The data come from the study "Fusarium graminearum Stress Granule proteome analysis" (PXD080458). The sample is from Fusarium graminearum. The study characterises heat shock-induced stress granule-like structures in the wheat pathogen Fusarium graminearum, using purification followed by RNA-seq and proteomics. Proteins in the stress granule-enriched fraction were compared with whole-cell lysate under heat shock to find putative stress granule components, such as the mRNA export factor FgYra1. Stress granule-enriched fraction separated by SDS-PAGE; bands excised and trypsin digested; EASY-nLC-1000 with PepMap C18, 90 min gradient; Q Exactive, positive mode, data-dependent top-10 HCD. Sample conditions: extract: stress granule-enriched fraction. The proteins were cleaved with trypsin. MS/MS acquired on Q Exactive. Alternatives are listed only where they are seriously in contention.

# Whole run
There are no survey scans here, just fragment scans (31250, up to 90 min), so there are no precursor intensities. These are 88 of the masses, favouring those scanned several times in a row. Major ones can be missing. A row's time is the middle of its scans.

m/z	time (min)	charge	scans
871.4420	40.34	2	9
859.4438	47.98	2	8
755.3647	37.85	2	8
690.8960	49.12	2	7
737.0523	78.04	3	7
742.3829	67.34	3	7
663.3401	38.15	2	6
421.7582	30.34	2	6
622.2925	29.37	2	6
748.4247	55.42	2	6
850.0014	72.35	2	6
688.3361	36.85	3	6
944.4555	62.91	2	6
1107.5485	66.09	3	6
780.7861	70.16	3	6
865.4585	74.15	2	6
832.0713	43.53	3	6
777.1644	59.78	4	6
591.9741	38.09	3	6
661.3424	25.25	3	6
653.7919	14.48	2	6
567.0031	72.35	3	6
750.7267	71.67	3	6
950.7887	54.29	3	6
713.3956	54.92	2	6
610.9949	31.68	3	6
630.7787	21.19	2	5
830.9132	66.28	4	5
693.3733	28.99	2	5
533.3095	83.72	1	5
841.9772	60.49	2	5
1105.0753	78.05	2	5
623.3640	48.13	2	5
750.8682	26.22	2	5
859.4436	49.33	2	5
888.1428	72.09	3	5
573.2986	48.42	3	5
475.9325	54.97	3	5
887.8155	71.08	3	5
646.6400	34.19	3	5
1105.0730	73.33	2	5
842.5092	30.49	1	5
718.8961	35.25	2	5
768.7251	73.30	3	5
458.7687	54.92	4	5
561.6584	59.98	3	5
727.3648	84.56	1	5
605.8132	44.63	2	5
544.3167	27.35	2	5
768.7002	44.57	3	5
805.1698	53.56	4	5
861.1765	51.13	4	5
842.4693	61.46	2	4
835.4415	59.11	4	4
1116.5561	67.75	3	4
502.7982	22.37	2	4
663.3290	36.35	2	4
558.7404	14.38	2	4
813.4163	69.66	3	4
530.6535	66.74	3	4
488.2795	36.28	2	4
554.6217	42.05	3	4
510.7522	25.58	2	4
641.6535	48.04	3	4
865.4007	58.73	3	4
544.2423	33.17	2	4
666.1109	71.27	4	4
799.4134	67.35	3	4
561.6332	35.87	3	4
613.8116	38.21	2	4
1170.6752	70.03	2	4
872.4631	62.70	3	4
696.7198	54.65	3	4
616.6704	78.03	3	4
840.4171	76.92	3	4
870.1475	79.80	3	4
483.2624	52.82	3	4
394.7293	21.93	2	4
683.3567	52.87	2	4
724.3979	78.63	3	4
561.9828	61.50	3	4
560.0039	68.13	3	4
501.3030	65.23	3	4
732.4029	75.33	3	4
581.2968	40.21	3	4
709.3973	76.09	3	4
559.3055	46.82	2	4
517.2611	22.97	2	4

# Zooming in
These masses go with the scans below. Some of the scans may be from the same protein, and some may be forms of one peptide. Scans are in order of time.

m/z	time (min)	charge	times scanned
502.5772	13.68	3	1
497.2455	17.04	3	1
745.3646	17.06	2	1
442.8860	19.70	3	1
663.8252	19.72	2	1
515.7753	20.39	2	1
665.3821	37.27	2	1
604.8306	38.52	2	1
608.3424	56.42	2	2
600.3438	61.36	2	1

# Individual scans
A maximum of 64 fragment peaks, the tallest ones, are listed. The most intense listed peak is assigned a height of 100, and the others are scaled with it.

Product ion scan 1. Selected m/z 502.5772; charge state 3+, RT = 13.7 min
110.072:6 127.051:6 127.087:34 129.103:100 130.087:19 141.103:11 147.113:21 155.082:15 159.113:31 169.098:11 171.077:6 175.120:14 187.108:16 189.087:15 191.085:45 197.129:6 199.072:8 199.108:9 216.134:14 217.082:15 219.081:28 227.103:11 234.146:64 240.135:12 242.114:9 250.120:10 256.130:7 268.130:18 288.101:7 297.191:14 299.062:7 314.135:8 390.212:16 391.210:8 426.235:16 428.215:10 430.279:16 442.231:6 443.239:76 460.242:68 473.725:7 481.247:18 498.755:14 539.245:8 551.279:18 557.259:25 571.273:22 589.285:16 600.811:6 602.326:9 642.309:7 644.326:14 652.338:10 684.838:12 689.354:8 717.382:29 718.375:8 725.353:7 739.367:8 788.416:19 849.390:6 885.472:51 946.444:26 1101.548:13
What it could be:
* M(+15.99)ASVSEPAKEPESK	high, 99%
Peak assignments:
m/z 129.103: y1-H2O
m/z 130.087: y1-NH3
m/z 141.103: int. PA-CO
m/z 147.113: y1
m/z 155.082: b2-CH4SO
m/z 159.113: int. SV-CO
m/z 169.098: int. PA
m/z 187.108: int. SV
m/z 189.087: int. SE-CO
m/z 191.085: a2
m/z 199.072: int. SE-H2O
m/z 199.108: int. EP-CO
m/z 216.134: y2-H2O
m/z 217.082: int. SE
m/z 219.081: b2
m/z 227.103: int. EP
m/z 234.146: y2
m/z 242.114: b3-CH4SO
m/z 288.101: b3-H2O
m/z 297.191: int. PAK
m/z 314.135: int. SEP
m/z 426.235: int. EPAK
m/z 428.215: b5-CH4SO
m/z 442.231: y4-H2O
m/z 443.239: y8++
m/z 460.242: y4
m/z 481.247: parent-CH4SO+++
m/z 498.755: y9-H2O++
m/z 551.279: y10++
m/z 557.259: b6-CH4SO
m/z 571.273: y5-H2O
m/z 589.285: y5
m/z 600.811: y11++
m/z 644.326: y12++
m/z 717.382: y6
m/z 725.353: b8-CH4SO
m/z 788.416: y7
m/z 885.472: y8
m/z 1101.548: y10

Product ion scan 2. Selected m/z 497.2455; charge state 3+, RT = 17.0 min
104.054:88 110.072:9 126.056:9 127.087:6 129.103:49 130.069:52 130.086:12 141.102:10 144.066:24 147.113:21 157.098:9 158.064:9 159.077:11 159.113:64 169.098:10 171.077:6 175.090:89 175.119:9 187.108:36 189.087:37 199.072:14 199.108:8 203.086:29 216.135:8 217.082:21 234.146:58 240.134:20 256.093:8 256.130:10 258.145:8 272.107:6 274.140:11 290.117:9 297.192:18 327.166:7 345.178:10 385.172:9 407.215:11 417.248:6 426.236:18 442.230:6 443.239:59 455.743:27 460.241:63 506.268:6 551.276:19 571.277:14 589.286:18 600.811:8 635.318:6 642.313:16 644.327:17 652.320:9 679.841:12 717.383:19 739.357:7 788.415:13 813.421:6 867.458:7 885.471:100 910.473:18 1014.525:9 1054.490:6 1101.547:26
Compared with scan 1, the neutral mass is about 16.00 Da lighter. The peaks in common include scan 1's y6, y7, y8, y8++, y10, y10++, y11++ and y12++. Moved by the same mass: scan 1's b2 to 203.086.
What it could be:
* MASVSEPAKEPESK	high, 99%
Peak assignments:
m/z 104.054: imm(M)
m/z 129.103: y1-H2O
m/z 130.086: y1-NH3
m/z 141.102: int. PA-CO
m/z 147.113: y1
m/z 159.077: int. AS
m/z 159.113: int. SV-CO
m/z 169.098: int. PA
m/z 175.090: a2
m/z 187.108: int. SV
m/z 189.087: int. SE-CO
m/z 199.072: int. SE-H2O
m/z 203.086: b2
m/z 216.135: y2-H2O
m/z 217.082: int. SE
m/z 234.146: y2
m/z 240.134: int. KE-H2O
m/z 256.130: int. SVS-H2O
m/z 258.145: int. KE
m/z 272.107: b3-H2O
m/z 274.140: int. SVS
m/z 290.117: b3
m/z 297.192: int. PAK
m/z 345.178: y3-H2O
m/z 385.172: int. SEPA
m/z 426.236: int. EPAK
m/z 442.230: y4-H2O
m/z 443.239: y8++
m/z 460.241: y4
m/z 551.276: y10++
m/z 571.277: y5-H2O
m/z 589.286: y5
m/z 600.811: y11++
m/z 635.318: y12-H2O++
m/z 644.327: y12++
m/z 679.841: y13++
m/z 717.383: y6
m/z 788.415: y7
m/z 867.458: y8-H2O
m/z 885.471: y8
m/z 1101.547: y10

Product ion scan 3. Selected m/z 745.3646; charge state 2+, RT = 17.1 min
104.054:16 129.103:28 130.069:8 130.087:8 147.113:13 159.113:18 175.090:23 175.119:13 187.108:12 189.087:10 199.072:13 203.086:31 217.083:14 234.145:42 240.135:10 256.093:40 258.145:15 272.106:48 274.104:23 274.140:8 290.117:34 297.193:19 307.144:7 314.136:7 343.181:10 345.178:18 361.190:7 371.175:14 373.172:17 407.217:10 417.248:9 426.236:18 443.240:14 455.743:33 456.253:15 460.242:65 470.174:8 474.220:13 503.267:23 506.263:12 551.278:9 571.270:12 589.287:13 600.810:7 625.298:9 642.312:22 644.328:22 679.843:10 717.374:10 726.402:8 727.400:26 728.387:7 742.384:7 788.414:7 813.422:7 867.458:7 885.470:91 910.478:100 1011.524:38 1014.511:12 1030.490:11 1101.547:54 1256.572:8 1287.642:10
The same neutral mass as scan 2, at another charge and at about the same time. The peaks in common include that scan's y7, y8, y8++, y10, y10++, y11++, y12++ and y13++.
What it could be:
* MASVSEPAKEPESK	high, 99%
Peak assignments:
m/z 104.054: imm(M)
m/z 129.103: y1-H2O
m/z 130.087: y1-NH3
m/z 147.113: y1
m/z 159.113: int. SV-CO
m/z 175.090: a2
m/z 187.108: int. SV
m/z 189.087: int. SE-CO
m/z 199.072: int. SE-H2O
m/z 203.086: b2
m/z 217.083: int. SE
m/z 234.145: y2
m/z 240.135: int. KE-H2O
m/z 258.145: int. KE
m/z 272.106: b3-H2O
m/z 274.140: int. SVS
m/z 290.117: b3
m/z 297.193: int. PAK
m/z 314.136: int. SEP
m/z 345.178: y3-H2O
m/z 371.175: b4-H2O
m/z 426.236: int. EPAK
m/z 443.240: y8++
m/z 460.242: y4
m/z 551.278: y10++
m/z 571.270: y5-H2O
m/z 589.287: y5
m/z 600.810: y11++
m/z 644.328: y12++
m/z 679.843: y13++
m/z 717.374: y6
m/z 788.414: y7
m/z 867.458: y8-H2O
m/z 885.470: y8
m/z 1014.511: y9
m/z 1030.490: b10
m/z 1101.547: y10
m/z 1256.572: b12
m/z 1287.642: y12

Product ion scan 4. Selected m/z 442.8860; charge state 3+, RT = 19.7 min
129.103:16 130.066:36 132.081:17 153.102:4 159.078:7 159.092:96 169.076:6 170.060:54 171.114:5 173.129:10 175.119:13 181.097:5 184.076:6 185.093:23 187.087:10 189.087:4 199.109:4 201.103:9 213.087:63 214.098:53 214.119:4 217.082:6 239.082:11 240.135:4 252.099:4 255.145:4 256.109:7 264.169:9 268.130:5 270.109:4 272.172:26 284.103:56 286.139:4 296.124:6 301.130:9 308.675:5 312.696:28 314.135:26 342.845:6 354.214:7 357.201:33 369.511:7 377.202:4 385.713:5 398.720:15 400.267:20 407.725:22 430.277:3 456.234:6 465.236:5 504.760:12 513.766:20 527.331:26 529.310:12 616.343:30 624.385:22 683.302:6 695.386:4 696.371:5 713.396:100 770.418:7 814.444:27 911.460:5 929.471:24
What it could be:
* WNPDTPSEKPR	high, 99%
Peak assignments:
m/z 159.092: imm(W)
m/z 171.114: int. TP-CO
m/z 175.119: y1
m/z 181.097: int. TP-H2O
m/z 185.093: int. PS
m/z 189.087: int. DT-CO
m/z 199.109: int. TP
m/z 213.087: int. PD
m/z 217.082: int. DT
m/z 255.145: y2-NH3
m/z 268.130: int. TPS-H2O
m/z 272.172: y2
m/z 284.103: b2-NH3
m/z 286.139: int. TPS
m/z 296.124: int. PDT-H2O
m/z 301.130: b2
m/z 308.675: y5++
m/z 314.135: int. PDT
m/z 342.845: y9+++
m/z 357.201: y6++
m/z 398.720: y7-H2O++
m/z 400.267: y3
m/z 407.725: y7++
m/z 456.234: y8-H2O++
m/z 465.236: y8++
m/z 504.760: y9-H2O++
m/z 513.766: y9++
m/z 529.310: y4
m/z 616.343: y5
m/z 695.386: y6-H2O
m/z 696.371: y6-NH3
m/z 713.396: y6
m/z 814.444: y7
m/z 911.460: y8-H2O
m/z 929.471: y8

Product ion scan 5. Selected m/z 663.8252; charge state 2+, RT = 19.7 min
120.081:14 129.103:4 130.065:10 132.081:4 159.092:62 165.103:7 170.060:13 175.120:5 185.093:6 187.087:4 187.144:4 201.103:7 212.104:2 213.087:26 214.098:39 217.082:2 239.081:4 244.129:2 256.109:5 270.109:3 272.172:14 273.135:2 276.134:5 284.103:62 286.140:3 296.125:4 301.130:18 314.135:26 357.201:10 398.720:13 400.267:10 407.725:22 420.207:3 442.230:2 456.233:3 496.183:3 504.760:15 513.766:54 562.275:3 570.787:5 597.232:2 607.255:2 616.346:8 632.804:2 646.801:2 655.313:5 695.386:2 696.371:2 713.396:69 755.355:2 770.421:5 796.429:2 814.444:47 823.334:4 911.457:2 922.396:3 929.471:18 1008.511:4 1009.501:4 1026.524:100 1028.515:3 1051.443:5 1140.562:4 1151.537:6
The same neutral mass as scan 4, in a different charge state and at about the same time. The peaks in common include that scan's y3, y5, y6, y6++, y7, y7++, y8 and y9++.
What it could be:
* WNPDTPSEKPR	high, 99%
Peak assignments:
m/z 159.092: imm(W)
m/z 175.120: y1
m/z 185.093: int. PS
m/z 212.104: int. NP
m/z 213.087: int. PD
m/z 217.082: int. DT
m/z 272.172: y2
m/z 273.135: a2
m/z 284.103: b2-NH3
m/z 286.140: int. TPS
m/z 296.125: int. PDT-H2O
m/z 301.130: b2
m/z 314.135: int. PDT
m/z 357.201: y6++
m/z 398.720: y7-H2O++
m/z 400.267: y3
m/z 407.725: y7++
m/z 442.230: int. PSEK
m/z 456.233: y8-H2O++
m/z 496.183: b4-NH3
m/z 504.760: y9-H2O++
m/z 513.766: y9++
m/z 562.275: y10-NH3++
m/z 570.787: y10++
m/z 597.232: b5-NH3
m/z 616.346: y5
m/z 655.313: parent-NH3++
m/z 695.386: y6-H2O
m/z 696.371: y6-NH3
m/z 713.396: y6
m/z 796.429: y7-H2O
m/z 814.444: y7
m/z 911.457: y8-H2O
m/z 929.471: y8
m/z 1008.511: y9-H2O
m/z 1009.501: y9-NH3
m/z 1026.524: y9
m/z 1140.562: y10

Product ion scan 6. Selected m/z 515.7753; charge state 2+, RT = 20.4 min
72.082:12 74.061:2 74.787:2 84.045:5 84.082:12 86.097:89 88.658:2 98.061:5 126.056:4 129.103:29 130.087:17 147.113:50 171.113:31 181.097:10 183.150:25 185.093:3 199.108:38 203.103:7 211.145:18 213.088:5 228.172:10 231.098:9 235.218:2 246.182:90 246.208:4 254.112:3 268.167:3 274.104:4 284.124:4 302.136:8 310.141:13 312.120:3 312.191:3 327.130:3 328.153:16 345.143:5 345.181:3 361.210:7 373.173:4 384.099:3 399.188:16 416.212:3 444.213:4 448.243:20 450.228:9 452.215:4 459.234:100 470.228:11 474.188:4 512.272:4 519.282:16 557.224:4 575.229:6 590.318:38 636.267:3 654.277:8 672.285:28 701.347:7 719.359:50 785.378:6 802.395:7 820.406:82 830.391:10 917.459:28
What it could be:
* IPTEAASDVK	high, 99%
Peak assignments:
m/z 72.082: imm(V)
m/z 74.061: imm(T)
m/z 84.045: imm(E-H2O)
m/z 84.082: imm(K-NH3)
m/z 86.097: imm(L/I)
m/z 129.103: y1-H2O
m/z 130.087: y1-NH3
m/z 147.113: y1
m/z 171.113: int. PT-CO
m/z 181.097: int. PT-H2O
m/z 183.150: a2
m/z 199.108: int. PT
m/z 203.103: int. TE-CO
m/z 211.145: b2
m/z 213.088: int. TE-H2O
m/z 228.172: y2-H2O
m/z 231.098: int. TE
m/z 246.182: y2
m/z 274.104: int. ASD
m/z 284.124: int. TEA-H2O
m/z 302.136: int. TEA
m/z 310.141: int. PTE-H2O
m/z 312.191: b3
m/z 328.153: int. PTE
m/z 345.143: int. AASD
m/z 361.210: y3
m/z 373.173: int. TEAA
m/z 399.188: int. PTEA
m/z 448.243: y4
m/z 450.228: y9-H2O++
m/z 459.234: y9++
m/z 470.228: int. PTEAA
m/z 512.272: b5
m/z 519.282: y5
m/z 590.318: y6
m/z 701.347: y7-H2O
m/z 719.359: y7
m/z 785.378: b8
m/z 802.395: y8-H2O
m/z 820.406: y8
m/z 917.459: y9

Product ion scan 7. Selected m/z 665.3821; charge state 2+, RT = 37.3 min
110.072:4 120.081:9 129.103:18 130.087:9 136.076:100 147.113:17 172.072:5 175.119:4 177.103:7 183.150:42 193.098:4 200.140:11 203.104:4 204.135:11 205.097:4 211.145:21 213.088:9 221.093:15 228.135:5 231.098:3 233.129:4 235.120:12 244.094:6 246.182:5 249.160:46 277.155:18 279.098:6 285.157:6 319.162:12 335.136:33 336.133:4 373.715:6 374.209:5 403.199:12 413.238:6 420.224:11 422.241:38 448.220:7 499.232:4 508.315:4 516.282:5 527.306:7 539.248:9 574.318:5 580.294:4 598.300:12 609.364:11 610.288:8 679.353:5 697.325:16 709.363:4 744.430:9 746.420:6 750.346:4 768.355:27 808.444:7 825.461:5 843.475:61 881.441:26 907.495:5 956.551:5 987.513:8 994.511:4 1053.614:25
What it could be:
* IYPLPHTYVVK	high, 99%
Peak assignments:
m/z 110.072: imm(H)
m/z 129.103: y1-H2O
m/z 130.087: y1-NH3
m/z 136.076: imm(Y)
m/z 147.113: y1
m/z 183.150: int. PL-CO
m/z 211.145: int. PL
m/z 235.120: int. PH
m/z 246.182: y2
m/z 249.160: a2
m/z 277.155: b2
m/z 373.715: y6++
m/z 374.209: b3
m/z 413.238: y7-H2O++
m/z 422.241: y7++
m/z 499.232: int. PHTY
m/z 508.315: y4
m/z 527.306: y9++
m/z 598.300: int. PHTYV
m/z 609.364: y5
m/z 746.420: y6
m/z 825.461: y7-H2O
m/z 843.475: y7
m/z 956.551: y8
m/z 1053.614: y9
Likely co-fragmented peptide: YGNILASAGYDGK [z=2] - y2 204.135, b2 221.093, y3 319.162, b3 335.136, b4 448.220, y5 539.248, y6 610.288, y8 768.355, y9 881.441

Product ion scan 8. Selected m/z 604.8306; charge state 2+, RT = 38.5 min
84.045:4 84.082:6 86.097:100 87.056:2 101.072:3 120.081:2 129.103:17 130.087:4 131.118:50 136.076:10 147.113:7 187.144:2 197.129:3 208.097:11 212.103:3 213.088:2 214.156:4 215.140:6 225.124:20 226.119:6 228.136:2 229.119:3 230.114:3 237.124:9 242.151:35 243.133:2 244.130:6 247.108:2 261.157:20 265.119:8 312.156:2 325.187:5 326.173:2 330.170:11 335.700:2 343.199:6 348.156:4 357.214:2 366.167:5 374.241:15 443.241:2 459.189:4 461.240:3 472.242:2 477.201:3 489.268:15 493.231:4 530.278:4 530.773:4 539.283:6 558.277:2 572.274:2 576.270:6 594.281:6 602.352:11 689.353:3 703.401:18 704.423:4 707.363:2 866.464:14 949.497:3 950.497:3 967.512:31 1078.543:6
What it could be:
* LQTYTLDLNK	high, 99%
Peak assignments:
m/z 84.045: imm(Q-NH3)
m/z 84.082: imm(K-NH3)
m/z 86.097: imm(L/I)
m/z 87.056: imm(N)
m/z 101.072: imm(Q)
m/z 129.103: y1-H2O
m/z 130.087: y1-NH3
m/z 136.076: imm(Y)
m/z 147.113: y1
m/z 187.144: int. TL-CO
m/z 197.129: int. TL-H2O
m/z 212.103: int. QT-H2O
m/z 214.156: a2
m/z 215.140: int. TL
m/z 225.124: b2-NH3
m/z 228.136: int. LN
m/z 229.119: int. LD
m/z 230.114: int. QT
m/z 237.124: int. TY-CO
m/z 242.151: b2
m/z 244.130: y2-NH3
m/z 247.108: int. TY-H2O
m/z 261.157: y2
m/z 265.119: int. TY
m/z 325.187: b3-H2O
m/z 326.173: b3-NH3
m/z 343.199: b3
m/z 348.156: int. TYT-H2O
m/z 357.214: y3-NH3
m/z 366.167: int. TYT
m/z 374.241: y3
m/z 472.242: y4-NH3
m/z 489.268: y4
m/z 493.231: int. YTLD
m/z 539.283: y9-H2O++
m/z 602.352: y5
m/z 703.401: y6
m/z 866.464: y7
m/z 949.497: y8-H2O
m/z 950.497: y8-H2O M+1
m/z 967.512: y8
m/z 1078.543: y9-NH3

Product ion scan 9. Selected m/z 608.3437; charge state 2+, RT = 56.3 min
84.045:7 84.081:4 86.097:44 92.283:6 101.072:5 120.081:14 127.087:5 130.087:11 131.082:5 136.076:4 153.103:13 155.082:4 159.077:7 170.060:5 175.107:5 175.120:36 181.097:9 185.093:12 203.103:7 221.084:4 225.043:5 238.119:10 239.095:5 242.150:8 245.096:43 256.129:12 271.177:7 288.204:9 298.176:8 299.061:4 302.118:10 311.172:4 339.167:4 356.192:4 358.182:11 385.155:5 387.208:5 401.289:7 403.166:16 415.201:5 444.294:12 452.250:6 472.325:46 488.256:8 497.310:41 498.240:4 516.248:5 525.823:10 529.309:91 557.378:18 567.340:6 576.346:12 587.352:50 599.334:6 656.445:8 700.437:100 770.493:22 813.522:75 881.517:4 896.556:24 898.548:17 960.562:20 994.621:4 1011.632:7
What it could be:
* TGPM(+15.99)ILDALIR	high, 99%
Peak assignments:
m/z 86.097: imm(L/I)
m/z 127.087: int. GP-CO
m/z 131.082: a2
m/z 155.082: int. GP
m/z 159.077: b2
m/z 175.120: y1
m/z 238.119: b3-H2O
m/z 245.096: int. PM(+15.99)
m/z 256.129: b3
m/z 271.177: y2-NH3
m/z 288.204: y2
m/z 302.118: int. GPM(+15.99)
m/z 339.167: b4-CH4SO
m/z 358.182: int. PM(+15.99)I
m/z 385.155: b4-H2O
m/z 401.289: y3
m/z 403.166: b4
m/z 415.201: int. GPM(+15.99)I
m/z 452.250: b5-CH4SO
m/z 472.325: y4
m/z 488.256: a5
m/z 497.310: y9-CH4SO++
m/z 498.240: b5-H2O
m/z 516.248: b5
m/z 529.309: y9++
m/z 576.346: parent-CH4SO++
m/z 587.352: y5
m/z 599.334: parent-H2O++
m/z 700.437: y6
m/z 813.522: y7
m/z 896.556: y8-CH4SO
m/z 960.562: y8
Likely co-fragmented peptide: TTLQNVLGVLR [z=2] - b2 203.103, y4 444.294, y5 557.378, y6 656.445, y7 770.493, y8 898.548, y9 1011.632

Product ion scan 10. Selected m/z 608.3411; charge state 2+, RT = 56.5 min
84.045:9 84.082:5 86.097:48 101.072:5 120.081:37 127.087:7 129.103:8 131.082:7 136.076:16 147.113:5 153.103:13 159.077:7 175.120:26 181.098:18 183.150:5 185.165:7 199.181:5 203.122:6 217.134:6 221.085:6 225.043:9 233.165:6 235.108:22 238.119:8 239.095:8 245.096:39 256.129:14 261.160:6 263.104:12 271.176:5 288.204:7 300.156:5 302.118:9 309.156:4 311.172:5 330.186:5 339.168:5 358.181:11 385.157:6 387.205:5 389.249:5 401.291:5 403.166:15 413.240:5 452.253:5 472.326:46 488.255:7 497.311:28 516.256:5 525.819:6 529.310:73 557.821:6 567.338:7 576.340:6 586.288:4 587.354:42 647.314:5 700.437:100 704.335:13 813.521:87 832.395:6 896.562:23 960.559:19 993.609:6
The same precursor as scan 9 and at about the same time. Shared peaks include that scan's y2, y3, y4, y5, y6, y7, y8 and y9++.
What it could be:
* TGPM(+15.99)ILDALIR	high, 99%
Peak assignments:
m/z 86.097: imm(L/I)
m/z 131.082: a2
m/z 159.077: b2
m/z 175.120: y1
m/z 238.119: b3-H2O
m/z 245.096: int. PM(+15.99)
m/z 256.129: b3
m/z 271.176: y2-NH3
m/z 288.204: y2
m/z 300.156: int. LDA
m/z 302.118: int. GPM(+15.99)
m/z 339.168: b4-CH4SO
m/z 358.181: int. PM(+15.99)I
m/z 385.157: b4-H2O
m/z 401.291: y3
m/z 403.166: b4
m/z 413.240: int. ILDA
m/z 452.253: b5-CH4SO
m/z 472.326: y4
m/z 488.255: a5
m/z 497.311: y9-CH4SO++
m/z 516.256: b5
m/z 525.819: y10-CH4SO++
m/z 529.310: y9++
m/z 557.821: y10++
m/z 587.354: y5
m/z 700.437: y6
m/z 813.521: y7
m/z 896.562: y8-CH4SO
m/z 960.559: y8
m/z 993.609: y9-CH4SO

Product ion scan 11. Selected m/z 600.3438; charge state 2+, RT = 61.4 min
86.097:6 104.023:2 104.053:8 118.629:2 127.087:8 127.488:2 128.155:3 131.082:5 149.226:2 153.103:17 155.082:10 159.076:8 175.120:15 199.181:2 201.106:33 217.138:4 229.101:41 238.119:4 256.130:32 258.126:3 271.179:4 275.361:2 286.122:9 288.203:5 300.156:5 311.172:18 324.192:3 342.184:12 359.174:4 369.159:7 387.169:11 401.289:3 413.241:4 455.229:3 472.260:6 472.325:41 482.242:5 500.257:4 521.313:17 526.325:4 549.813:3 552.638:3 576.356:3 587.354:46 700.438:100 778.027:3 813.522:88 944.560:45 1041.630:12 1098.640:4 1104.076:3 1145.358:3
Against scan 10, the neutral mass is about 15.99 Da lighter. The peaks in common include that scan's b3, y1, y2, y3, y4, y5, y6 and y7. Shifted by that mass, divided by the ion's charge: that scan's b4 to 387.169, b5 to 500.257, y8 to 944.560, y9++ to 521.313.
What it could be:
* TGPMILDALIR	high, 99%
Peak assignments:
m/z 86.097: imm(L/I)
m/z 104.053: imm(M)
m/z 127.087: int. GP-CO
m/z 131.082: a2
m/z 155.082: int. GP
m/z 159.076: b2
m/z 175.120: y1
m/z 201.106: int. PM-CO
m/z 229.101: int. PM
m/z 238.119: b3-H2O
m/z 256.130: b3
m/z 271.179: y2-NH3
m/z 286.122: int. GPM
m/z 288.203: y2
m/z 300.156: int. LDA
m/z 342.184: int. PMI
m/z 359.174: a4
m/z 369.159: b4-H2O
m/z 387.169: b4
m/z 401.289: y3
m/z 413.241: int. ILDA
m/z 472.260: a5
m/z 472.325: y4
m/z 482.242: b5-H2O
m/z 500.257: b5
m/z 521.313: y9++
m/z 587.354: y5
m/z 700.438: y6
m/z 813.522: y7
m/z 944.560: y8
m/z 1041.630: y9
m/z 1098.640: y10

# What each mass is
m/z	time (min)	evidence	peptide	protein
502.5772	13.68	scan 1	M(+15.99)ASVSEPAKEPESK	SdhB
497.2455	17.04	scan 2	MASVSEPAKEPESK	SdhB
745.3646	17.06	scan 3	MASVSEPAKEPESK	SdhB
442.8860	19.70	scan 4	WNPDTPSEKPR	SdhB
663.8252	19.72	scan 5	WNPDTPSEKPR	SdhB
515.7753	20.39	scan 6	IPTEAASDVK	SdhB
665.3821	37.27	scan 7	IYPLPHTYVVK	SdhB
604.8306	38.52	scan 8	LQTYTLDLNK	SdhB
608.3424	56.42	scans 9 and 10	TGPM(+15.99)ILDALIR	SdhB
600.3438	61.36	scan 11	TGPMILDALIR	SdhB

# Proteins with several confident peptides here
- Scans 1, 2, 3, 4, 5, 6, 7, 8, 9, 10 and 11: 6 peptides of Succinate dehydrogenase [ubiquinone] iron-sulfur subunit, mitochondrial (SdhB, T1QD46, Gibberella zeae). These scans cover residues 30-43, 52-83 and 122-142 of its 278 residues.